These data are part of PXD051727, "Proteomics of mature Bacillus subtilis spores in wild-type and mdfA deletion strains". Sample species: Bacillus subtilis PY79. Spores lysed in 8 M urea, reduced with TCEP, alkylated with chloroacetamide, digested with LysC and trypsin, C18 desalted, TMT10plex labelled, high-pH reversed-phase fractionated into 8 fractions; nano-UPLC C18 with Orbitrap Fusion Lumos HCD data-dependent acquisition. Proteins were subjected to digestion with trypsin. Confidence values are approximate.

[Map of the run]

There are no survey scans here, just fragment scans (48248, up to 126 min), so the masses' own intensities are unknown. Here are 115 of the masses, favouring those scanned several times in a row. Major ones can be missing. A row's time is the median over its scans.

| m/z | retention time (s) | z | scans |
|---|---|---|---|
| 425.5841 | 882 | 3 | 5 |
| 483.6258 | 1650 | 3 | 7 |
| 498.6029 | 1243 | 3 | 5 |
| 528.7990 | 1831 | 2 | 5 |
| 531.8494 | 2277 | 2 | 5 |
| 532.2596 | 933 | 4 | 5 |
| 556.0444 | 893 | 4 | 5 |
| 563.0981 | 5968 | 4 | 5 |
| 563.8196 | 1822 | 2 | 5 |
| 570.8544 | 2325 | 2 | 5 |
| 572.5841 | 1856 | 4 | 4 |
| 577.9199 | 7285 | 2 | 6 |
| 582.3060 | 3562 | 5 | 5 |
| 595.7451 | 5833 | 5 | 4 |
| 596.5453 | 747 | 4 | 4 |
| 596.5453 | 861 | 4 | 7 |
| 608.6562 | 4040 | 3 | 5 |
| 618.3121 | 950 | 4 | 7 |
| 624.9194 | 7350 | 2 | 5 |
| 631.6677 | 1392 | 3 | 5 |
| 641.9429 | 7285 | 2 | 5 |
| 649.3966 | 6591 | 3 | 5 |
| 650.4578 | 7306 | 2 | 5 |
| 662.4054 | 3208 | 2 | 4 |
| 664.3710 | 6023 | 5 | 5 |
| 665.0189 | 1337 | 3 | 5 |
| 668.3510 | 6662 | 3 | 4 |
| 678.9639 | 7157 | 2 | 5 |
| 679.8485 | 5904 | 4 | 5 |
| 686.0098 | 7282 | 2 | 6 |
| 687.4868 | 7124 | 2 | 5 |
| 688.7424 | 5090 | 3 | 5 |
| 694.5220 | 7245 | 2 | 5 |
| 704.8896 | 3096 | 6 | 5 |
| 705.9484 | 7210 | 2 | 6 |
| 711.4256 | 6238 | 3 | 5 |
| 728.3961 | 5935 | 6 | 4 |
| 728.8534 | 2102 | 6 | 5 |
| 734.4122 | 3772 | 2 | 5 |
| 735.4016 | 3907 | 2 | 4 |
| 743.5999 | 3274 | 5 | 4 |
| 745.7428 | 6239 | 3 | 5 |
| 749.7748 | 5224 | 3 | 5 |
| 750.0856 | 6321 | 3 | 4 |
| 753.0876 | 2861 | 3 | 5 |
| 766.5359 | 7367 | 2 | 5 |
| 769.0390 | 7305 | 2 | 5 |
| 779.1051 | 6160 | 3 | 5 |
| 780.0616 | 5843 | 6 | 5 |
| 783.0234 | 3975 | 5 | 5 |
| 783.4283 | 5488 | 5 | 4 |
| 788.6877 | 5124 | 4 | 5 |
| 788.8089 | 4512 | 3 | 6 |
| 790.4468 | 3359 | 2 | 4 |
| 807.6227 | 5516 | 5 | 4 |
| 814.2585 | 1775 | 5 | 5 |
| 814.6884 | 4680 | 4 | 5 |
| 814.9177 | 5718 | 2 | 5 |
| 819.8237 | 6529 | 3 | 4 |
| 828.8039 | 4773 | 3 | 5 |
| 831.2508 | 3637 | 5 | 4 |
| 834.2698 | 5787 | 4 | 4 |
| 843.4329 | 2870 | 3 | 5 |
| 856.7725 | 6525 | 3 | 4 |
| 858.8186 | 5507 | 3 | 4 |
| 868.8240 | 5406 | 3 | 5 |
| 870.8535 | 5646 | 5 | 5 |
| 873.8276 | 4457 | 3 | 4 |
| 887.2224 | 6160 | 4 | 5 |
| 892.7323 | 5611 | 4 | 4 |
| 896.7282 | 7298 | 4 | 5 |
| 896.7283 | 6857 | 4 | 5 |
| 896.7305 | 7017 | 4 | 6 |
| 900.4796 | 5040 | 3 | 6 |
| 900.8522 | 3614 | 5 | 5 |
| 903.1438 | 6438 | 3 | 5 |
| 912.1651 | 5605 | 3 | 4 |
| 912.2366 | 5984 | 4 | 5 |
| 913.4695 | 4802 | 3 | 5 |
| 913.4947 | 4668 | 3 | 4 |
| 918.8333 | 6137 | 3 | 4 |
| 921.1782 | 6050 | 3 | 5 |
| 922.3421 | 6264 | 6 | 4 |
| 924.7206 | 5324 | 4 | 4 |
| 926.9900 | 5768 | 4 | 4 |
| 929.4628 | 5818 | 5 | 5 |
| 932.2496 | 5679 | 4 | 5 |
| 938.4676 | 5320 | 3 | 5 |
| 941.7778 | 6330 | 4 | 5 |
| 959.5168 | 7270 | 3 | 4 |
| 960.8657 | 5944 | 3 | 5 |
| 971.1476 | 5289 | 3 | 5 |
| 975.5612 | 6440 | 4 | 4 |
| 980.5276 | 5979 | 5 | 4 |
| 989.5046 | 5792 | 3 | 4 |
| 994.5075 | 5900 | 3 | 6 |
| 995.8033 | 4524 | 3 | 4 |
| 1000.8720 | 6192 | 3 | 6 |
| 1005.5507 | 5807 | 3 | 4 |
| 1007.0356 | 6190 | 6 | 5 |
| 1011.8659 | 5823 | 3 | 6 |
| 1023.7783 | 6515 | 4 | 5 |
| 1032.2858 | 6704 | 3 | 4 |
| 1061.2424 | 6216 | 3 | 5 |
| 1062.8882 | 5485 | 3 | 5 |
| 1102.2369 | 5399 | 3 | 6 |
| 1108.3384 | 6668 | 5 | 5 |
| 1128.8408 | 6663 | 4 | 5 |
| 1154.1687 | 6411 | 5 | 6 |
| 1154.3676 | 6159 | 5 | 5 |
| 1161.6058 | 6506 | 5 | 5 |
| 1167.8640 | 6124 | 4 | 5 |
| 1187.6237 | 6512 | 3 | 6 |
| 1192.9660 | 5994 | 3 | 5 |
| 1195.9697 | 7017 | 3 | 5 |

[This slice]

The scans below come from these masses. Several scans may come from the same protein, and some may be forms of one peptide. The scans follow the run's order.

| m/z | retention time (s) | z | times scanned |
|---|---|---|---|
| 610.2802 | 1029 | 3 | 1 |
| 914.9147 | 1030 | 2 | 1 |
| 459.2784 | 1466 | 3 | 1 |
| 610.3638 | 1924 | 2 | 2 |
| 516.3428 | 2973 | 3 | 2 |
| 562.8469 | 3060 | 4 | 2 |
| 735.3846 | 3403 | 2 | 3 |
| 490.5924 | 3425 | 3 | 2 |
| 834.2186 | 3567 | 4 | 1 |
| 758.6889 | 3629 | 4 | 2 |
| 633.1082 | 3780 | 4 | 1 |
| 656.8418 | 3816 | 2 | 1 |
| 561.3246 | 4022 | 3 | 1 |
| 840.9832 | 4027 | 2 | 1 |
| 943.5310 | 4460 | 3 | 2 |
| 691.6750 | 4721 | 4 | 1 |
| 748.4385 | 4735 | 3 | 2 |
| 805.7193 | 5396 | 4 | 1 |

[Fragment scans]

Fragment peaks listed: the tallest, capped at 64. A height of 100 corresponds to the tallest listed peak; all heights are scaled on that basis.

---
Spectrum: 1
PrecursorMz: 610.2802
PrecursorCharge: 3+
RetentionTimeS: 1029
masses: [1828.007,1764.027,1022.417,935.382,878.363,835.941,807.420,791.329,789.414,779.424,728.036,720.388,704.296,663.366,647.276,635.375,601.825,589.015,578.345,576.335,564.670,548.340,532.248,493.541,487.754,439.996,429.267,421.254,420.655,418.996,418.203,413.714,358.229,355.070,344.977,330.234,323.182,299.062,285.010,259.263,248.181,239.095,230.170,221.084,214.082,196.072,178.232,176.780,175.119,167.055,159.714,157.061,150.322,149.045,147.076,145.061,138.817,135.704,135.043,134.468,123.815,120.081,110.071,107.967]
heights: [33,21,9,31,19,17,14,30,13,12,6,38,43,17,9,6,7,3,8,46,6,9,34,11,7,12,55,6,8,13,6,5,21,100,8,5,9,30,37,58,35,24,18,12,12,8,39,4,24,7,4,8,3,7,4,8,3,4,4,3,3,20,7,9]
Peak labels: {"y1+ +R": 175.12, "y3+ +QD": 418.20, "y4+ +N": 532.25, "y5+ +D": 647.28, "y6+ +G": 704.30, "y7+ +S": 791.33, "y8+ +S": 878.36, "y9+ +G": 935.38, "y10+ +S": 1022.42, "b1+ +[+229.1629]-Q": 358.23, "b2+ +A": 429.27, "b3+ +F": 576.34, "b4+ +S": 663.37, "b5+ +G": 720.39, "b6+ +S": 807.42, "b6-H2O+": 789.41, "a1+": 330.23, "a3+": 548.34, "a4+": 635.38, "a6+": 779.42, "SG internal": 145.06, "imm(F)": 120.08, "whole tag": 230.17}
Suggested sequence: [+229.1629]-QAFSGSSGSSGDNQDR
Match confidence: 99%

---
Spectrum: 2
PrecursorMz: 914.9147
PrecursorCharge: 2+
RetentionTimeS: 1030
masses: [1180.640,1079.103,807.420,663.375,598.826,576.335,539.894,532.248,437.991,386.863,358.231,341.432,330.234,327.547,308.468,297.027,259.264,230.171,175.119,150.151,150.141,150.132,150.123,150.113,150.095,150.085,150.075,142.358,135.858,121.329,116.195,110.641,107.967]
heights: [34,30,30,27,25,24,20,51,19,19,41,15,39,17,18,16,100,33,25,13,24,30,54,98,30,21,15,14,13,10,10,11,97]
The same neutral mass as scan 1, at another charge and at about the same time. The peaks in common include that scan's b1+, b3+, b6+, y1+ and y4+.
Peak labels: {"y1+ +R": 175.12, "y4+ +NQD": 532.25, "b1+ +[+229.1629]-Q": 358.23, "b3+ +AF": 576.34, "b6+ +SGS": 807.42, "a1+": 330.23, "whole tag": 230.17}
Suggested sequence: [+229.1629]-QAFSGSSGSSGDNQDR
Match confidence: 90%

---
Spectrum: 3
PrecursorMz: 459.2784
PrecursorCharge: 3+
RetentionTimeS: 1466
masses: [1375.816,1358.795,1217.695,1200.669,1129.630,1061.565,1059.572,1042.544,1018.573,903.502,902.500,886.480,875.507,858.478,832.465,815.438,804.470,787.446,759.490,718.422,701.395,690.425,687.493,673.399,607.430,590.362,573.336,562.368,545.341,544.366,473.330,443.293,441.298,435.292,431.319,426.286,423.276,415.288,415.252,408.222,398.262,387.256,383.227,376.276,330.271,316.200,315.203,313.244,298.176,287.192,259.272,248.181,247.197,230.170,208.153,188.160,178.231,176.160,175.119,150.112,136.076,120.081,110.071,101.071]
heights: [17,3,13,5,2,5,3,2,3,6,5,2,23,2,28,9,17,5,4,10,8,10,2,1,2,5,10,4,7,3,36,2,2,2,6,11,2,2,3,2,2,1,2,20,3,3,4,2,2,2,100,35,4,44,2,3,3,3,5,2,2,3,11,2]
Peak labels: {"y1+ +K[+229.1629]": 376.28, "y2+ +P": 473.33, "y3+ +A": 544.37, "b2+ +[+229.1629]-RG": 443.29, "b3+ +F": 590.36, "b4+ +Q": 718.42, "b5+ +N": 832.47, "b6+ +A": 903.50, "b3-NH3+": 573.34, "b4-NH3+": 701.40, "b5-NH3+": 815.44, "b5-NH3++": 408.22, "b6-NH3+": 886.48, "a3+": 562.37, "a4+": 690.43, "a5+": 804.47, "a6+": 875.51, "p+": 1375.82, "imm(Q)": 101.07, "imm(F)": 120.08, "whole tag": 230.17}
Suggested sequence: [+229.1629]-RGFQNAPK[+229.1629]
Match confidence: 99%

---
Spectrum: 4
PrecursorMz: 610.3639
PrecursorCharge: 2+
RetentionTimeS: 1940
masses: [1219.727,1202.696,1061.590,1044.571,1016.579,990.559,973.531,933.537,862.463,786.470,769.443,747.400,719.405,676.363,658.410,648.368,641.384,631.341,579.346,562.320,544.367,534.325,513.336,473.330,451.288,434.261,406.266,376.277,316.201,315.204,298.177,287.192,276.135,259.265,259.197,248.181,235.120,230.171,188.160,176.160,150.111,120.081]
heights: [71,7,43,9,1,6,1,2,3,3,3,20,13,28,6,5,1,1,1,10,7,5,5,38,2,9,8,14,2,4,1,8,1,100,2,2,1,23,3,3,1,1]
Relative to scan 3, the neutral mass is about 156.10 Da lighter. Shared peaks include that scan's y1+, y2+ and y3+. Shifted by that mass: that scan's b2+ to 287.19 (b1+ here), b3+ to 434.26 (b2+ here), b4+ to 562.32 (b3+ here), b5+ to 676.36 (b4+ here), b6+ to 747.40 (b5+ here).
Peak labels: {"y1+ +K[+229.1629]": 376.28, "y2+ +P": 473.33, "y3+ +A": 544.37, "y4+ +N": 658.41, "y5+ +Q": 786.47, "y6+ +F": 933.54, "b1+ +[+229.1629]-G": 287.19, "b2+ +F": 434.26, "b3+ +Q": 562.32, "b4+ +N": 676.36, "b5+ +A": 747.40, "y4-NH3+": 641.38, "y5-NH3+": 769.44, "a1+": 259.20, "a2+": 406.27, "a3+": 534.33, "a4+": 648.37, "a5+": 719.41, "p+": 1219.73, "imm(F)": 120.08, "whole tag": 230.17}
Suggested sequence: [+229.1629]-GFQNAPK[+229.1629]
Match confidence: 99%

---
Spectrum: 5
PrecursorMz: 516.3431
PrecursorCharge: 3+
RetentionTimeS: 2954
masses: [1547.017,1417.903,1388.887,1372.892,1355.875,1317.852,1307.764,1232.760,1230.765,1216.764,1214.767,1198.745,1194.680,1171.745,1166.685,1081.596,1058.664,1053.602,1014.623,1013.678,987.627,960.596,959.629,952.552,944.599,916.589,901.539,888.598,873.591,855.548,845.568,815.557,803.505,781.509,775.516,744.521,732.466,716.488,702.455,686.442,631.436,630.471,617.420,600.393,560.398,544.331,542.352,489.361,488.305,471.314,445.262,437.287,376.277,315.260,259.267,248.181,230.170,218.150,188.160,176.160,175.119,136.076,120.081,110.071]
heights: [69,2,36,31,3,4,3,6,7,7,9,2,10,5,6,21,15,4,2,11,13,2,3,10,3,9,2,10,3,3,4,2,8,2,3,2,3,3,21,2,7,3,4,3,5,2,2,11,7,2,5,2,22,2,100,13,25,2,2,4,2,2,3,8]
Peak labels: {"y1+ +K[+229.1629]": 376.28, "y2+ +I": 489.36, "y3+ +A": 560.40, "y4+ +A": 631.44, "y5+ +L": 744.52, "y6+ +T": 845.57, "y7+ +D": 960.60, "b2+ +[+229.1629]-K[+229.1629]D": 702.46, "b3+ +T": 803.51, "b4+ +L": 916.59, "b5+ +A": 987.63, "b6+ +A": 1058.66, "b7+ +I": 1171.75, "a3+": 775.52, "a4+": 888.60, "a5+": 959.63, "p+": 1547.02, "whole tag": 230.17}
Suggested sequence: [+229.1629]-K[+229.1629]DTLAAIK[+229.1629]
Match confidence: 99%

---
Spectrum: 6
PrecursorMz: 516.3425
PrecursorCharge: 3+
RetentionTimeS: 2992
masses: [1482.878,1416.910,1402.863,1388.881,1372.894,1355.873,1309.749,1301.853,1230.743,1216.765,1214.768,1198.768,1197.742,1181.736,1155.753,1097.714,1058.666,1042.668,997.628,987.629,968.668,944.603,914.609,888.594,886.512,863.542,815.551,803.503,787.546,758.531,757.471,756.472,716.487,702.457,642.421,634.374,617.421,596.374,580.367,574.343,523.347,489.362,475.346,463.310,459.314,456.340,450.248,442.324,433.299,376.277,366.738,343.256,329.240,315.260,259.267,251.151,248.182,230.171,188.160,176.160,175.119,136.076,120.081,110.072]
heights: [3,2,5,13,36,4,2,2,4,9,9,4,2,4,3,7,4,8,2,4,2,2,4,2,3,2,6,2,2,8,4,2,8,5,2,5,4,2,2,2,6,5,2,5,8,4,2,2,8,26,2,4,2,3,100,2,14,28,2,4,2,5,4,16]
Same precursor as scan 5. Recurring here: that scan's b2+, b3+, b5+, b6+, y1+ and y2+.
Peak labels: {"y1+ +K[+229.1629]": 376.28, "y2+ +I": 489.36, "b2+ +[+229.1629]-K[+229.1629]D": 702.46, "b3+ +T": 803.50, "b5+ +LA": 987.63, "b6+ +A": 1058.67, "whole tag": 230.17}
Suggested sequence: [+229.1629]-K[+229.1629]DTLAAIK[+229.1629]
Match confidence: 90%

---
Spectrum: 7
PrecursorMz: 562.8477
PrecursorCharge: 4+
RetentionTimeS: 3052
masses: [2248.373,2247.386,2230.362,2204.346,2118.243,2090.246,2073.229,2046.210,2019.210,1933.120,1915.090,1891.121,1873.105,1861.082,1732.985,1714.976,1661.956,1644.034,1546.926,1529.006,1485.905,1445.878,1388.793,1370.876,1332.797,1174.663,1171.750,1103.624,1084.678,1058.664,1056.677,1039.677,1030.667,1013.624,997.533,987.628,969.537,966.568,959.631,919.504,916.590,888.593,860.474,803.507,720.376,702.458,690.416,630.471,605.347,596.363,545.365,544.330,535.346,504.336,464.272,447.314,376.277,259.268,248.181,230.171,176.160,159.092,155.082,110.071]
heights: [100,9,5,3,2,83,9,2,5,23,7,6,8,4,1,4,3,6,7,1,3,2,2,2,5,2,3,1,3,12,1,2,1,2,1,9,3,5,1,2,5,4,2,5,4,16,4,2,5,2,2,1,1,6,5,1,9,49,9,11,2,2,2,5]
Compared with scan 5, this peptide measures about 701.35 Da heavier. The peaks in common include that scan's b2+, b3+, b4+, b5+, b6+, b7+ and y1+. Moved by the same mass: scan 5's y4+ to 1332.80 (y8+ here), y5+ to 1445.88 (y9+ here), y6+ to 1546.93 (y10+ here), y7+ to 1661.96 (y11+ here).
Peak labels: {"y1+ +K[+229.1629]": 376.28, "y3+ +ND": 605.35, "y4+ +D": 720.38, "y8+": 1332.80, "y9+ +L": 1445.88, "y10+ +T": 1546.93, "y11+ +D": 1661.96, "b2+ +[+229.1629]-K[+229.1629]D": 702.46, "b3+ +T": 803.51, "b4+ +L": 916.59, "b5+ +A": 987.63, "b6+ +A": 1058.66, "b7+ +I": 1171.75, "b8+ +K[+229.1629]": 1529.01, "b9+ +D": 1644.03, "b11+ +ND": 1873.11, "a4+": 888.59, "a5+": 959.63, "a6+": 1030.67, "p+": 2248.37, "whole tag": 230.17}
Suggested sequence: [+229.1629]-K[+229.1629]DTLAAIK[+229.1629]DNDK[+229.1629]
Match confidence: 99%

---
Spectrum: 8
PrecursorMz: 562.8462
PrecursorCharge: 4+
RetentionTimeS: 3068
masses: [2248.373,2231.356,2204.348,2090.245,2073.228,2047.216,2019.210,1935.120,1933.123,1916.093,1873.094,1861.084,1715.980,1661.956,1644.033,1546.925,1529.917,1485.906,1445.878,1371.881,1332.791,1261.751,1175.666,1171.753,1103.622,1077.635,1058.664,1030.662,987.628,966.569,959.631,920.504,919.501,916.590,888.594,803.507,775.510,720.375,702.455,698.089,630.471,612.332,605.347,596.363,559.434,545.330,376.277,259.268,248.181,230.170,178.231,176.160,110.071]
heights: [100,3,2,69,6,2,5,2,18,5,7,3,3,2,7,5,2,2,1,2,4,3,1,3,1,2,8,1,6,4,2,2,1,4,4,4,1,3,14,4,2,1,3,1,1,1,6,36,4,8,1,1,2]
The same precursor as scan 7 and at about the same time. Recurring here: scan 7's b11+, y1+, y3+, y4+, y8+, y9+, y10+ and y11+.
Peak labels: {"y1+ +K[+229.1629]": 376.28, "y3+ +ND": 605.35, "y4+ +D": 720.38, "y5+ +K[+229.1629]": 1077.64, "y7+ +AI": 1261.75, "y8+ +A": 1332.79, "y9+ +L": 1445.88, "y10+ +T": 1546.93, "y11+ +D": 1661.96, "b2+ +[+229.1629]-K[+229.1629]D": 702.46, "b3+ +T": 803.51, "b4+ +L": 916.59, "b5+ +A": 987.63, "b6+ +A": 1058.66, "b7+ +I": 1171.75, "b9+ +K[+229.1629]D": 1644.03, "b11+ +ND": 1873.09, "a1+": 559.43, "a3+": 775.51, "a4+": 888.59, "a5+": 959.63, "a6+": 1030.66, "p+": 2248.37, "whole tag": 230.17}
Suggested sequence: [+229.1629]-K[+229.1629]DTLAAIK[+229.1629]DNDK[+229.1629]
Match confidence: 99%

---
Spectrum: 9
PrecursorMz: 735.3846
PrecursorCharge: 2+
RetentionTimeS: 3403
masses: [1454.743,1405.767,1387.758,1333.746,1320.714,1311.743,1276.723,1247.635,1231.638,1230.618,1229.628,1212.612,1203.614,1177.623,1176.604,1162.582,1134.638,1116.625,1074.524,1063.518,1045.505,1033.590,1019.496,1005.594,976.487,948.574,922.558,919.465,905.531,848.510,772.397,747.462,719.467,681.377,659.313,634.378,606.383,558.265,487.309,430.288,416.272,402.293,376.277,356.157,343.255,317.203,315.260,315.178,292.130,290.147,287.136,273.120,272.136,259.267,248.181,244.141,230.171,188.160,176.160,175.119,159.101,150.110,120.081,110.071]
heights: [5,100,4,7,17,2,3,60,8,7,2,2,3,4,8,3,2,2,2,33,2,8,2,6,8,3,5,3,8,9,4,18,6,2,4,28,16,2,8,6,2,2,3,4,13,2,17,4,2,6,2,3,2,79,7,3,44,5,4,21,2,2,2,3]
Peak labels: {"y1+ +R": 175.12, "y2+ +N[+0.9840]": 290.15, "b1+ +[+229.1629]-I": 343.26, "b2+ +S": 430.29, "b3+ +G": 487.31, "b4+ +F": 634.38, "b5+ +I": 747.46, "b6+ +T": 848.51, "b7+ +G": 905.53, "b8+ +Q": 1033.59, "y2-H2O+": 272.14, "y2-NH3+": 273.12, "y5-CH4SO+": 558.27, "y6-CH4SO+": 659.31, "y7-CH4SO+": 772.40, "y8-CH4SO+": 919.47, "y9-CH4SO+": 976.49, "y10-CH4SO+": 1063.52, "b9-CH4SO+": 1116.63, "a1+": 315.26, "a2+": 402.29, "a4+": 606.38, "a5+": 719.47, "a8+": 1005.59, "TGQ internal": 287.14, "SGF internal": 292.13, "imm(F)": 120.08, "whole tag": 230.17}
Suggested sequence: [+229.1629]-ISGFITGQM[+15.9949]N[+0.9840]R
Match confidence: 90%

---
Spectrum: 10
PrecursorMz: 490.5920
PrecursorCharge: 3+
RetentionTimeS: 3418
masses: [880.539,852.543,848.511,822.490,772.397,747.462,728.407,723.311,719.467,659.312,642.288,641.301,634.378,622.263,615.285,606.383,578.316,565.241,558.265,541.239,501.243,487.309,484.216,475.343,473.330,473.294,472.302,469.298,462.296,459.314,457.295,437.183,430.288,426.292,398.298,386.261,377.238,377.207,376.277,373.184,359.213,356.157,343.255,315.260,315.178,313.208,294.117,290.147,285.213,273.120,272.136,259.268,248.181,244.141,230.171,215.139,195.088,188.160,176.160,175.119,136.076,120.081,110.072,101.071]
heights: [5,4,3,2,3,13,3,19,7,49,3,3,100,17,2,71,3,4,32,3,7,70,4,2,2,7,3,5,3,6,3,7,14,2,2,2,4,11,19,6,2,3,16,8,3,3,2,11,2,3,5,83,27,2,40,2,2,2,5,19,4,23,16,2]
Same neutral mass as scan 9, at another charge and at about the same time. Shared peaks include scan 9's b1+, b2+, b3+, b4+, b5+, b6+, y1+ and y2+.
Peak labels: {"y1+ +R": 175.12, "y2+ +N[+0.9840]": 290.15, "y3+ +M[+15.9949]": 437.18, "y4+ +Q": 565.24, "y5+ +G": 622.26, "y6+ +T": 723.31, "b1+ +[+229.1629]-I": 343.26, "b2+ +S": 430.29, "b3+ +G": 487.31, "b4+ +F": 634.38, "b5+ +I": 747.46, "b6+ +T": 848.51, "y2-H2O+": 272.14, "y2-NH3+": 273.12, "y3-CH4SO+": 373.18, "y4-CH4SO+": 501.24, "y5-CH4SO+": 558.27, "y6-CH4SO+": 659.31, "y7-CH4SO+": 772.40, "b3-H2O+": 469.30, "a1+": 315.26, "a3+": 459.31, "a4+": 606.38, "a5+": 719.47, "IT internal": 215.14, "imm(Q)": 101.07, "imm(F)": 120.08, "whole tag": 230.17}
Suggested sequence: [+229.1629]-ISGFITGQM[+15.9949]N[+0.9840]R
Match confidence: 99%

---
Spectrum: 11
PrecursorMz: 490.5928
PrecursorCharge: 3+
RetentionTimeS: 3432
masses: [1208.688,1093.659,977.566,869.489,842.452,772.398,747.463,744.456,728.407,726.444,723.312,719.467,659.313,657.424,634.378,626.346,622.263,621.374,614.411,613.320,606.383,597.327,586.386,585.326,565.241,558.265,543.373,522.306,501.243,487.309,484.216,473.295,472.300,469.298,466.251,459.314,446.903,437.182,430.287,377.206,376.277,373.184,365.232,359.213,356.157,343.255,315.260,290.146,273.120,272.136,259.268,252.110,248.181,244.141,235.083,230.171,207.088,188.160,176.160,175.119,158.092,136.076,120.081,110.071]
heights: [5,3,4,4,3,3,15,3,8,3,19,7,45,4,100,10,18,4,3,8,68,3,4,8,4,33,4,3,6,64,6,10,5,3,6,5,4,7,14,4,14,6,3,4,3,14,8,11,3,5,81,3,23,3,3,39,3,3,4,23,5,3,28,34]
Same neutral mass as scan 9, at another charge and at about the same time. Shared peaks include that scan's b1+, b2+, b3+, b4+, b5+, y1+ and y2+.
Peak labels: {"y1+ +R": 175.12, "y2+ +N[+0.9840]": 290.15, "y3+ +M[+15.9949]": 437.18, "y4+ +Q": 565.24, "y5+ +G": 622.26, "y6+ +T": 723.31, "b1+ +[+229.1629]-I": 343.26, "b2+ +S": 430.29, "b3+ +G": 487.31, "b4+ +F": 634.38, "b5+ +I": 747.46, "y1-NH3+": 158.09, "y2-H2O+": 272.14, "y2-NH3+": 273.12, "y3-CH4SO+": 373.18, "y4-CH4SO+": 501.24, "y5-CH4SO+": 558.27, "y6-CH4SO+": 659.31, "y7-CH4SO+": 772.40, "b3-H2O+": 469.30, "a1+": 315.26, "a3+": 459.31, "a4+": 606.38, "a5+": 719.47, "imm(F)": 120.08, "whole tag": 230.17}
Suggested sequence: [+229.1629]-ISGFITGQM[+15.9949]N[+0.9840]R
Match confidence: 99%

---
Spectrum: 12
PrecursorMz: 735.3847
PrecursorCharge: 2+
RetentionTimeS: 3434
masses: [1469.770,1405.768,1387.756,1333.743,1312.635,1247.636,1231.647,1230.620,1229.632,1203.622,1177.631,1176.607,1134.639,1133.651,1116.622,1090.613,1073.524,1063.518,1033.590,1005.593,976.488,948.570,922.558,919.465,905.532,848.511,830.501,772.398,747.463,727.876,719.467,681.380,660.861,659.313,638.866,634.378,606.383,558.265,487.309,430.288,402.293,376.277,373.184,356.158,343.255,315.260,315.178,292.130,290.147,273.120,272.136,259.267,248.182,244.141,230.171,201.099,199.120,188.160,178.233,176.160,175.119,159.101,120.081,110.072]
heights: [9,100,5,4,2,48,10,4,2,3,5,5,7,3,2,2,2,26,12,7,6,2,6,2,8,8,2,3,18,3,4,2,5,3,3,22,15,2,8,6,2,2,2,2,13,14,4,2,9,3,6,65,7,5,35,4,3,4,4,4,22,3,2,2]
The same precursor as scan 9. Shared peaks include that scan's b3+, b4+, b5+, b6+, b7+, b8+, y1+ and y2+.
Peak labels: {"y1+ +R": 175.12, "y2+ +N[+0.9840]": 290.15, "b1+ +[+229.1629]-I": 343.26, "b2+ +S": 430.29, "b3+ +G": 487.31, "b4+ +F": 634.38, "b5+ +I": 747.46, "b6+ +T": 848.51, "b7+ +G": 905.53, "b8+ +Q": 1033.59, "y2-H2O+": 272.14, "y2-NH3+": 273.12, "y3-CH4SO+": 373.18, "y5-CH4SO+": 558.27, "y6-CH4SO+": 659.31, "y7-CH4SO+": 772.40, "y8-CH4SO+": 919.47, "y9-CH4SO+": 976.49, "y10-CH4SO+": 1063.52, "b6-H2O+": 830.50, "b9-CH4SO+": 1116.62, "a1+": 315.26, "a2+": 402.29, "a4+": 606.38, "a5+": 719.47, "a8+": 1005.59, "p+": 1469.77, "SGF internal": 292.13, "imm(F)": 120.08, "whole tag": 230.17}
Suggested sequence: [+229.1629]-ISGFITGQM[+15.9949]N[+0.9840]R
Match confidence: 99%

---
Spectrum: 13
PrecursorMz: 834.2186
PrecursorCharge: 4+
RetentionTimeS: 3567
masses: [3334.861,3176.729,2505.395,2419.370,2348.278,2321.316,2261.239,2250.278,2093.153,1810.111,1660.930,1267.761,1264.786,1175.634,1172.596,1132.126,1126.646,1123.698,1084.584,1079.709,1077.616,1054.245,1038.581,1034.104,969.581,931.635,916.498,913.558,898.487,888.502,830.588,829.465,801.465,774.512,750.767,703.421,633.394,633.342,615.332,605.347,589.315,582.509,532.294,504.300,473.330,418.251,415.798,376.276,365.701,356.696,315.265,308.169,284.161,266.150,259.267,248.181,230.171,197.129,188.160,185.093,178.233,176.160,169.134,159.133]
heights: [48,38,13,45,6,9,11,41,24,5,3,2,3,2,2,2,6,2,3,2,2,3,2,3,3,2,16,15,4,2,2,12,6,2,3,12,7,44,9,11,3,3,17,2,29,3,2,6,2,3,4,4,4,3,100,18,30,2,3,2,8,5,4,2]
Peak labels: {"y1+ +K[+229.1629]": 376.28, "y2+ +P": 473.33, "y3+ +K[+229.1629]": 830.59, "y3++": 415.80, "y4+ +T": 931.64, "y6+ +WF": 1264.79, "y13+": 2250.28, "y13+++": 750.77, "y14+ +A": 2321.32, "y16+ +SP": 2505.40, "b2+ +[+229.1629]-ST": 418.25, "b3+ +N": 532.29, "b4+ +T": 633.34, "b6+ +PV": 829.47, "b7+ +S": 916.50, "b9+ +PA": 1084.58, "b4-H2O+": 615.33, "b7-H2O+": 898.49, "a3+": 504.30, "a4+": 605.35, "a6+": 801.47, "a7+": 888.50, "PAP internal": 266.15, "PVS internal": 284.16, "whole tag": 230.17}
Suggested sequence: [+229.1629]-STNTPVSPAPSEEK[+229.1629]GEWFTK[+229.1629]PK[+229.1629]
Match confidence: 99%

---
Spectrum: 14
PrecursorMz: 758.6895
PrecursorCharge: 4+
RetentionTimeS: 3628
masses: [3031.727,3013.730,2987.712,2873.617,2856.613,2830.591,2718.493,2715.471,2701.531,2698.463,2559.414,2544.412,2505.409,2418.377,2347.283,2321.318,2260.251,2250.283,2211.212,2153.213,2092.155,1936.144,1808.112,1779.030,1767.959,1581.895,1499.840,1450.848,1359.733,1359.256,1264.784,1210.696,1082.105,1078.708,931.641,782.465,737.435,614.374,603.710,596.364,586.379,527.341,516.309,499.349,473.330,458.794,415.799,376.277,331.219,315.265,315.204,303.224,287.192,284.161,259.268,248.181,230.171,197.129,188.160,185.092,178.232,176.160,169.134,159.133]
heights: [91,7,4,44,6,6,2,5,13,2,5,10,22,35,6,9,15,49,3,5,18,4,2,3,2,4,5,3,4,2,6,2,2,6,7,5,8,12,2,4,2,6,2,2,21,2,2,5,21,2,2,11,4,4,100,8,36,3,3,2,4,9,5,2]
Relative to scan 13, this peptide measures about 302.12 Da lighter. Recurring here: that scan's y1+, y2+, y3++, y4+, y6+, y13+, y14+ and y16+. Moved by the same mass: that scan's b4+ to 331.22 (b1+ here), b6+ to 527.34 (b3+ here), b7+ to 614.37 (b4+ here), b9+ to 782.47 (b6+ here).
Peak labels: {"y1+ +K[+229.1629]": 376.28, "y2+ +P": 473.33, "y3++ +K[+229.1629]": 415.80, "y4+ +T": 931.64, "y5+ +F": 1078.71, "y6+ +W": 1264.78, "y8+ +GE": 1450.85, "y9+ +K[+229.1629]": 1808.11, "y12+ +SEE": 2153.21, "y13+ +P": 2250.28, "y14+ +A": 2321.32, "y15+ +P": 2418.38, "y16+ +S": 2505.41, "y18+ +PV": 2701.53, "b1+ +[+229.1629]-T": 331.22, "b3+ +PV": 527.34, "b4+ +S": 614.37, "b6+ +PA": 782.47, "b11+": 1581.90, "b13+ +GE": 1767.96, "b17+": 2559.41, "b4-H2O+": 596.36, "a1+": 303.22, "a3+": 499.35, "a4+": 586.38, "p+": 3031.73, "PVS internal": 284.16, "whole tag": 230.17}
Suggested sequence: [+229.1629]-TPVSPAPSEEK[+229.1629]GEWFTK[+229.1629]PK[+229.1629]
Match confidence: 99%

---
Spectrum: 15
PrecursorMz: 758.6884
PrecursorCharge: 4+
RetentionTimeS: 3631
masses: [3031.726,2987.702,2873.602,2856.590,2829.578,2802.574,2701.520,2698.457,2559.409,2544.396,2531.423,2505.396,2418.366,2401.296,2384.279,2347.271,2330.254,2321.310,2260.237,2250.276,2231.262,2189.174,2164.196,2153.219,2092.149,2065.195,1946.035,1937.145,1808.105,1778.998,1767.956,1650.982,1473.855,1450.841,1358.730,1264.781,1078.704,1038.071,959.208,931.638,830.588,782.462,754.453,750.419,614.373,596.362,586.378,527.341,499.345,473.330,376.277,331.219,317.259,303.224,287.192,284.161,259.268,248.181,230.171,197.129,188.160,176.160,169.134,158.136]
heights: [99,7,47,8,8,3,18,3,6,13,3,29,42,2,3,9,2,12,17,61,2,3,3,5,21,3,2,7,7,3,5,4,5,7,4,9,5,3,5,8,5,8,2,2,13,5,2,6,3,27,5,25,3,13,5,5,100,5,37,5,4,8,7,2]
The same precursor as scan 14 and at about the same time. The peaks in common include that scan's y8+, y9+, y12+, y13+, y14+, y15+, y16+ and y18+.
Peak labels: {"y1+ +K[+229.1629]": 376.28, "y2+ +P": 473.33, "y3+ +K[+229.1629]": 830.59, "y4+ +T": 931.64, "y5+ +F": 1078.70, "y6+ +W": 1264.78, "y8+ +GE": 1450.84, "y9+ +K[+229.1629]": 1808.11, "y10+ +E": 1937.15, "y12+ +SE": 2153.22, "y13+ +P": 2250.28, "y14+ +A": 2321.31, "y15+ +P": 2418.37, "y16+ +S": 2505.40, "y18+ +PV": 2701.52, "b1+ +[+229.1629]-T": 331.22, "b3+ +PV": 527.34, "b4+ +S": 614.37, "b6+ +PA": 782.46, "b13+": 1767.96, "b17+": 2559.41, "b4-H2O+": 596.36, "a1+": 303.22, "a3+": 499.35, "a4+": 586.38, "a17+": 2531.42, "p+": 3031.73, "PV-CO internal": 169.13, "PV internal": 197.13, "PVS internal": 284.16, "whole tag": 230.17}
Suggested sequence: [+229.1629]-TPVSPAPSEEK[+229.1629]GEWFTK[+229.1629]PK[+229.1629]
Match confidence: 99%

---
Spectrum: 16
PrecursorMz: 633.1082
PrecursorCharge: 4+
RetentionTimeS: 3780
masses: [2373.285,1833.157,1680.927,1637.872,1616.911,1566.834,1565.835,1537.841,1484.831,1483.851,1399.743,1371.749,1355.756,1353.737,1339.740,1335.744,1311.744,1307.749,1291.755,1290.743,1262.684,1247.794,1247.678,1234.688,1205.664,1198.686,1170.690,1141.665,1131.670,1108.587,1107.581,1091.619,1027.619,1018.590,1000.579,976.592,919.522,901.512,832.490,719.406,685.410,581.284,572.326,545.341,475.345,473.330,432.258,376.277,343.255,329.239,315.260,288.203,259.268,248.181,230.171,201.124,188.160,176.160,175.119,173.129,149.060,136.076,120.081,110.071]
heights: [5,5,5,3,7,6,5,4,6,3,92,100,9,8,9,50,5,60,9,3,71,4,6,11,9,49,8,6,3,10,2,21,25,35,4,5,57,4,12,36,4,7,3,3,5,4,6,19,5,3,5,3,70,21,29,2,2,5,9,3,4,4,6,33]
Peak labels: {"y1+ +R": 175.12, "y2+ +I": 288.20, "y4+ +GS": 432.26, "y5+ +L": 545.34, "y7+ +SS": 719.41, "y8+ +I": 832.49, "y9+ +S": 919.52, "y10+ +V": 1018.59, "y11+ +I": 1131.67, "b1+ +[+229.1629]-L": 343.26, "b4+ +M[+15.9949]EK[+229.1629]": 976.59, "y9-H2O+": 901.51, "y10-H2O+": 1000.58, "y13-H2O+": 1307.75, "b12-NH3+": 1680.93, "a1+": 315.26, "imm(H)": 110.07, "whole tag": 230.17}
Suggested sequence: [+229.1629]-LM[+15.9949]EK[+229.1629]NGGGHIVSISSLGSIR
Match confidence: 99%

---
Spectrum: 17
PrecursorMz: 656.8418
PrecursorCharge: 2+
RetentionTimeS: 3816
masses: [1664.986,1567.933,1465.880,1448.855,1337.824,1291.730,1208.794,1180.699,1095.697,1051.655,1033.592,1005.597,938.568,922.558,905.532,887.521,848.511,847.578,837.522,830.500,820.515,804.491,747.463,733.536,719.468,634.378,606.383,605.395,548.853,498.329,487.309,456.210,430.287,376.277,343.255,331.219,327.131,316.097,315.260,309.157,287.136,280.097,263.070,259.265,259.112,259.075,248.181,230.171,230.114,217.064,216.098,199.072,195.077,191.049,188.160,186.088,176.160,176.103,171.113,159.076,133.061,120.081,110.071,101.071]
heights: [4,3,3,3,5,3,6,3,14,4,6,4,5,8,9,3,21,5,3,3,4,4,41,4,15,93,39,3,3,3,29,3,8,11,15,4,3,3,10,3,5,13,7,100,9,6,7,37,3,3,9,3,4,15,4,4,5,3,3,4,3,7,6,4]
Compared with scan 10, the neutral mass is about 157.09 Da lighter. The peaks in common include scan 10's b1+, b2+, b3+, b4+, b5+ and b6+. Shifted by that mass: that scan's y2+ to 133.06 (y1+ here), y3+ to 280.10 (y2+ here).
Peak labels: {"y1+ +N": 133.06, "y2+ +M[+15.9949]": 280.10, "b1+ +[+229.1629]-I": 343.26, "b2+ +S": 430.29, "b3+ +G": 487.31, "b4+ +F": 634.38, "b5+ +I": 747.46, "b6+ +T": 848.51, "b7+ +G": 905.53, "b8+ +Q": 1033.59, "y2-CH4SO+": 216.10, "y2-NH3+": 263.07, "b6-H2O+": 830.50, "b7-H2O+": 887.52, "a1+": 315.26, "a4+": 606.38, "a5+": 719.47, "a6+": 820.52, "a8+": 1005.60, "TGQ internal": 287.14, "imm(Q)": 101.07, "imm(F)": 120.08, "whole tag": 230.17}
Suggested sequence: [+229.1629]-ISGFITGQM[+15.9949]N
Match confidence: 99%

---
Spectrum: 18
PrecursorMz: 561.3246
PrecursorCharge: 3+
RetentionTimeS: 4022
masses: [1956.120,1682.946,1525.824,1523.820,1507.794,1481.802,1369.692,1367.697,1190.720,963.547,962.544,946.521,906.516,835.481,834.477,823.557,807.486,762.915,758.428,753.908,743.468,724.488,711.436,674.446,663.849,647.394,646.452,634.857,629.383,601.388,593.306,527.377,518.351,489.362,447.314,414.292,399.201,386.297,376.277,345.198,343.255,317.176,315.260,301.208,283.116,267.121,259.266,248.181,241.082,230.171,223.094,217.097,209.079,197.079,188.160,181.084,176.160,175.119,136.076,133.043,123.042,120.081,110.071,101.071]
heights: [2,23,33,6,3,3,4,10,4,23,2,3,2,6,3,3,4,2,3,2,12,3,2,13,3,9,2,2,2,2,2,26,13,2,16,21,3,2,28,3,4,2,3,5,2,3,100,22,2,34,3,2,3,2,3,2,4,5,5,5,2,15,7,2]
Peak labels: {"y1+ +K[+229.1629]": 376.28, "y2+ +A": 447.31, "y3+ +A": 518.35, "y4+ +E": 647.39, "b1+ +[+229.1629]-A": 301.21, "b2+ +L": 414.29, "b3+ +L": 527.38, "b4+ +F": 674.45, "b5+ +C[+57.0215]": 834.48, "y4-H2O+": 629.38, "y5-NH3+": 758.43, "a2+": 386.30, "a4+": 646.45, "imm(Q)": 101.07, "imm(F)": 120.08, "imm(C(cam))": 133.04, "whole tag": 230.17, "b5+ isotope": 835.48}
Suggested sequence: [+229.1629]-ALLFC[+57.0215]AQEAAK[+229.1629] isolated at M+2
Match confidence: 99%

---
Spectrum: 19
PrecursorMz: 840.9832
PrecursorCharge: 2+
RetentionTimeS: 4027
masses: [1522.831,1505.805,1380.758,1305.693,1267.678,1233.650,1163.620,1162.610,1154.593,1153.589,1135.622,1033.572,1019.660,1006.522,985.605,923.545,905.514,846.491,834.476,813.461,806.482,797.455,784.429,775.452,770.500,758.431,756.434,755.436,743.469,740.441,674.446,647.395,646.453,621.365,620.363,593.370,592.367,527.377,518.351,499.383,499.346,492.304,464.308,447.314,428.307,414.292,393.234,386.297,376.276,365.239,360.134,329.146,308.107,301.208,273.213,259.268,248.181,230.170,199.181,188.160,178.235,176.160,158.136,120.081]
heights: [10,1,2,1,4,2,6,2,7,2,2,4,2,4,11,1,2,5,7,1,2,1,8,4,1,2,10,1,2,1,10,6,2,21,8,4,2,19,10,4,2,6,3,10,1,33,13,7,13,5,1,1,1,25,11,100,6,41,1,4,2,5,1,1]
Peak labels: {"y1+ +K[+229.1629]": 376.28, "y2+ +A": 447.31, "y3+ +A": 518.35, "y4+ +E": 647.40, "y5+ +Q": 775.45, "y6+ +A": 846.49, "y7+ +C[+57.0215]": 1006.52, "y8+ +F": 1153.59, "b1+ +[+229.1629]-A": 301.21, "b2+ +L": 414.29, "b3+ +L": 527.38, "b4+ +F": 674.45, "b5+ +C[+57.0215]": 834.48, "b6+ +A": 905.51, "b7+ +Q": 1033.57, "b8+ +E": 1162.61, "b9+ +A": 1233.65, "y5-NH3+": 758.43, "a1+": 273.21, "a2+": 386.30, "a3+": 499.38, "a4+": 646.45, "a5+": 806.48, "AQE internal": 329.15, "C[+57.0215]AQ internal": 360.13, "imm(F)": 120.08, "whole tag": 230.17, "y8+ isotope": 1154.59, "b8+ isotope": 1163.62}
Suggested sequence: [+229.1629]-ALLFC[+57.0215]AQEAAK[+229.1629] isolated at M+1
Match confidence: 99%

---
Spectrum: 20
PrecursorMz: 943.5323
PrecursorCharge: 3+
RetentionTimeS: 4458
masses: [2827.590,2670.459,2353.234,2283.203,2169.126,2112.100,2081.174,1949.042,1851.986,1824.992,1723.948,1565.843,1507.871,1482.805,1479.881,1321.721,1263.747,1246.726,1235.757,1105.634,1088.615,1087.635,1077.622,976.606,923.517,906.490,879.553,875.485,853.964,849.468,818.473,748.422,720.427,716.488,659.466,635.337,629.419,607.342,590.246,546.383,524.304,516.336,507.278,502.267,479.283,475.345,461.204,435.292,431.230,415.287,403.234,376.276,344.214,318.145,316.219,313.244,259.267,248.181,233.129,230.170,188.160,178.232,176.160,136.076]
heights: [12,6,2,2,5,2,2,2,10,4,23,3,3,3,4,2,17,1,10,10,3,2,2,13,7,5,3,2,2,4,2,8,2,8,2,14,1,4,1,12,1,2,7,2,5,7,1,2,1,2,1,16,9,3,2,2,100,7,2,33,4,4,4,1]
Peak labels: {"y1+ +K[+229.1629]": 376.28, "y2+ +V": 475.35, "y3+ +A": 546.38, "y4+ +I": 659.47, "y5+ +G": 716.49, "y6+ +Y": 879.55, "y7+ +P": 976.61, "y10+ +TDE": 1321.72, "y12+ +PF": 1565.84, "y15+ +TGK[+229.1629]": 2081.17, "b1+ +[+229.1629]-N": 344.21, "b2+ +Y": 507.28, "b3+ +Q": 635.34, "b4+ +L": 748.42, "b5+ +T": 849.47, "b6+ +G": 906.49, "b7+ +K[+229.1629]": 1263.75, "b9+ +PF": 1507.87, "b11+ +TD": 1723.95, "b16+": 2283.20, "y8-H2O+": 1087.64, "y8-NH3+": 1088.62, "b7-NH3+": 1246.73, "b11-NH3++": 853.96, "a1+": 316.22, "a2+": 479.28, "a3+": 607.34, "a4+": 720.43, "a7+": 1235.76, "a9+": 1479.88, "PYG internal": 318.15, "GK[+229.1629] internal": 415.29, "PYGI internal": 431.23, "PFTD internal": 461.20, "PYGIA internal": 502.27, "TGK[+229.1629] internal": 516.34, "PFTDE internal": 590.25, "LTGK[+229.1629] internal": 629.42, "imm(Y)": 136.08, "whole tag": 230.17}
Suggested sequence: [+229.1629]-NYQLTGK[+229.1629]PFTDEPYGIAVK[+229.1629]
Match confidence: 99%

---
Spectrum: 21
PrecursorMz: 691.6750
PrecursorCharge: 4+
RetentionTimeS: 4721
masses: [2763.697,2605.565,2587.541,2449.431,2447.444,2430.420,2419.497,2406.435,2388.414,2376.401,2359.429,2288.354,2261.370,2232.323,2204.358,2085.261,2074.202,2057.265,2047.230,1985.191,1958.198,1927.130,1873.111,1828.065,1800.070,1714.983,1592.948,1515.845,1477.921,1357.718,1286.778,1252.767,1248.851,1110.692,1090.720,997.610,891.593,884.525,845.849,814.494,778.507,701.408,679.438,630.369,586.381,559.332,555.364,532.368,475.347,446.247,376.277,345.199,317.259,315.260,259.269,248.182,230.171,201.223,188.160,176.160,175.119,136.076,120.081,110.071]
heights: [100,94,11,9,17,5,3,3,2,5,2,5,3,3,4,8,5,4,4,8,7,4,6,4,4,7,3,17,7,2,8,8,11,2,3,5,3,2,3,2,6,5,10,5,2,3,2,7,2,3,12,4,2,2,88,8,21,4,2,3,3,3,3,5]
Peak labels: {"y1+ +K[+229.1629]": 376.28, "y2+ +V": 475.35, "y3+ +G": 532.37, "y4+ +F": 679.44, "y5+ +V": 778.51, "y6+ +I": 891.59, "y7+ +K[+229.1629]": 1248.85, "y9+ +ND": 1477.92, "y10+ +D": 1592.95, "y16+": 2419.50, "b1+ +[+229.1629]-D": 345.20, "b2+ +T": 446.25, "b3+ +L": 559.33, "b4+ +A": 630.37, "b5+ +A": 701.41, "b6+ +I": 814.49, "b7++ +K[+229.1629]": 586.38, "b8+ +D": 1286.78, "b10+ +ND": 1515.85, "b11+ +K[+229.1629]": 1873.11, "b13+ +IV": 2085.26, "b14+ +F": 2232.32, "b16+ +GV": 2388.41, "a13+": 2057.27, "p+": 2763.70, "imm(F)": 120.08, "whole tag": 230.17}
Suggested sequence: [+229.1629]-DTLAAIK[+229.1629]DNDK[+229.1629]IVFGVK[+229.1629]
Match confidence: 99%

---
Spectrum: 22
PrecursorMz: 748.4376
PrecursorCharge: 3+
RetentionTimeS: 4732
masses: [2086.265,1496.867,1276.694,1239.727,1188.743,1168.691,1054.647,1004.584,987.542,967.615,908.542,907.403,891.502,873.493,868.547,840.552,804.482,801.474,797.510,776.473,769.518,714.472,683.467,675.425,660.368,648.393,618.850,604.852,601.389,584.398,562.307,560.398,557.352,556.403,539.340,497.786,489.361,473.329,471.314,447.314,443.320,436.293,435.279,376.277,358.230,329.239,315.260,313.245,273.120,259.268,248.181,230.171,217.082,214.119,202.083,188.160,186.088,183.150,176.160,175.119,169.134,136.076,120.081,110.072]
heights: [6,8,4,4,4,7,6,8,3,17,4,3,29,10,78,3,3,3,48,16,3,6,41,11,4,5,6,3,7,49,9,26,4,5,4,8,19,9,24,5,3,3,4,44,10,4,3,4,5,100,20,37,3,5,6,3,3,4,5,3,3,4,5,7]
Peak labels: {"y1+ +K[+229.1629]": 376.28, "y2+ +L": 489.36, "y3+ +A": 560.40, "y4+ +D": 675.43, "y5+ +T": 776.47, "y6+ +D": 891.50, "y7+ +I": 1004.58, "y11+": 1276.69, "b1+ +[+229.1629]-Q": 358.23, "b2+ +I": 471.31, "b3+ +I": 584.40, "b4+ +V": 683.47, "b5+ +N": 797.51, "b6+ +A": 868.55, "b7+ +V": 967.62, "b8+ +S": 1054.65, "b10+ +GG": 1168.69, "b11+ +A": 1239.73, "y6-H2O+": 873.49, "a2+": 443.32, "a3+": 556.40, "a5+": 769.52, "a6+": 840.55, "NA internal": 186.09, "SGG internal": 202.08, "VN internal": 214.12, "DT internal": 217.08, "SGGA internal": 273.12, "whole tag": 230.17}
Suggested sequence: [+229.1629]-QIIVNAVSGGAIDTDALK[+229.1629]
Match confidence: 99%

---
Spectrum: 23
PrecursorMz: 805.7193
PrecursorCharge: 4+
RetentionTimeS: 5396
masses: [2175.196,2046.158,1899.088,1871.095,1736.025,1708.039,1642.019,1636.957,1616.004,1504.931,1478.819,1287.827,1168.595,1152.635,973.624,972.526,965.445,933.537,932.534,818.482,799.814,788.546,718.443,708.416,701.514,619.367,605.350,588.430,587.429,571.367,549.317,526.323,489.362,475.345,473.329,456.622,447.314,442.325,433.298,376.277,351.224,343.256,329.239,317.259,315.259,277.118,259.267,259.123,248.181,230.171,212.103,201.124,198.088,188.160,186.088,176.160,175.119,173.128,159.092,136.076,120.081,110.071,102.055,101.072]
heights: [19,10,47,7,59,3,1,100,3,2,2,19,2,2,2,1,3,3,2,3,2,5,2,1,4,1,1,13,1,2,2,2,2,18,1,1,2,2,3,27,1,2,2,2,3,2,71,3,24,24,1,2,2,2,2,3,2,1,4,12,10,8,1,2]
Peak labels: {"y1+ +K[+229.1629]": 376.28, "y2+ +V": 475.35, "y3+ +L": 588.43, "y4+ +L": 701.51, "y5+ +S": 788.55, "y7+ +GQ": 973.62, "b1+ +[+229.1629]-K[+229.1629]": 587.43, "b5+": 1287.83, "b8+ +FSD": 1636.96, "b9+ +V": 1736.03, "b10+ +Y": 1899.09, "b11+ +F": 2046.16, "b12+ +E": 2175.20, "a9+": 1708.04, "a10+": 1871.10, "SL-CO internal": 173.13, "GQ internal": 186.09, "SL internal": 201.12, "FE internal": 277.12, "imm(Q)": 101.07, "imm(E)": 102.06, "imm(F)": 120.08, "imm(Y)": 136.08, "whole tag": 230.17}
Suggested sequence: [+229.1629]-K[+229.1629]K[+229.1629]EVDFSDVYFEAGQSLLVK[+229.1629] isolated at M+1
Match confidence: 99%

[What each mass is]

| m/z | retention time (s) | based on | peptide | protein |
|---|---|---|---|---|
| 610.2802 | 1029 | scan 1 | [+229.1629]-QAFSGSSGSSGDNQDR | yhcM |
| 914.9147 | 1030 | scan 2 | [+229.1629]-QAFSGSSGSSGDNQDR | yhcM |
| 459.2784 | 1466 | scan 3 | [+229.1629]-RGFQNAPK[+229.1629] | rnr |
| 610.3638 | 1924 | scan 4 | [+229.1629]-GFQNAPK[+229.1629] | rnr |
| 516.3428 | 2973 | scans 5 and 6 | [+229.1629]-K[+229.1629]DTLAAIK[+229.1629] | glnH |
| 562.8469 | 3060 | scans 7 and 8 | [+229.1629]-K[+229.1629]DTLAAIK[+229.1629]DNDK[+229.1629] | glnH |
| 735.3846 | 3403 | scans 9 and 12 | [+229.1629]-ISGFITGQM[+15.9949]N[+0.9840]R | yhcM |
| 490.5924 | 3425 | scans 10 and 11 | [+229.1629]-ISGFITGQM[+15.9949]N[+0.9840]R | yhcM |
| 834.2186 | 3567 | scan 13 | [+229.1629]-STNTPVSPAPSEEK[+229.1629]GEWFTK[+229.1629]PK[+229.1629] | rnr |
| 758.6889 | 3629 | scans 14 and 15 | [+229.1629]-TPVSPAPSEEK[+229.1629]GEWFTK[+229.1629]PK[+229.1629] | rnr |
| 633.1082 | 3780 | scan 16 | [+229.1629]-LM[+15.9949]EK[+229.1629]NGGGHIVSISSLGSIR | fabL |
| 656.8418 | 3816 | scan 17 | [+229.1629]-ISGFITGQM[+15.9949]N | yhcM |
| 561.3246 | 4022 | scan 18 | [+229.1629]-ALLFC[+57.0215]AQEAAK[+229.1629] isolated at M+2 | fabL |
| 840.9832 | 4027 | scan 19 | [+229.1629]-ALLFC[+57.0215]AQEAAK[+229.1629] isolated at M+1 | fabL |
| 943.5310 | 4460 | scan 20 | [+229.1629]-NYQLTGK[+229.1629]PFTDEPYGIAVK[+229.1629] | glnH |
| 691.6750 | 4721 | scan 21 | [+229.1629]-DTLAAIK[+229.1629]DNDK[+229.1629]IVFGVK[+229.1629] | glnH |
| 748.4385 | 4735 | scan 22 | [+229.1629]-QIIVNAVSGGAIDTDALK[+229.1629] | fabL |
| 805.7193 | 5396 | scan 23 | [+229.1629]-K[+229.1629]K[+229.1629]EVDFSDVYFEAGQSLLVK[+229.1629] isolated at M+1 | glnH |

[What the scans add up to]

- Scans 1, 2, 9, 10, 11, 12 and 17: 3 peptides of Uncharacterized protein YhcM (yhcM, P54597). These scans cover residues 33-43 and 62-77 of its 151 residues.
- Scans 3, 4, 13, 14 and 15: 4 peptides of Ribonuclease R (rnr, O32231). These scans cover residues 738-759 and 765-772 of its 779 residues.
- Scans 5, 6, 7, 8, 20, 21 and 23: 5 peptides of ABC transporter glutamine-binding protein GlnH (glnH, O34563). These scans cover residues 36-53, 124-143 and 218-236 of its 273 residues.
- Scans 16, 18, 19 and 22: 3 peptides of Enoyl-[acyl-carrier-protein] reductase [NADPH] FabL (fabL, P71079). These scans cover residues 116-146 and 176-193 of its 250 residues.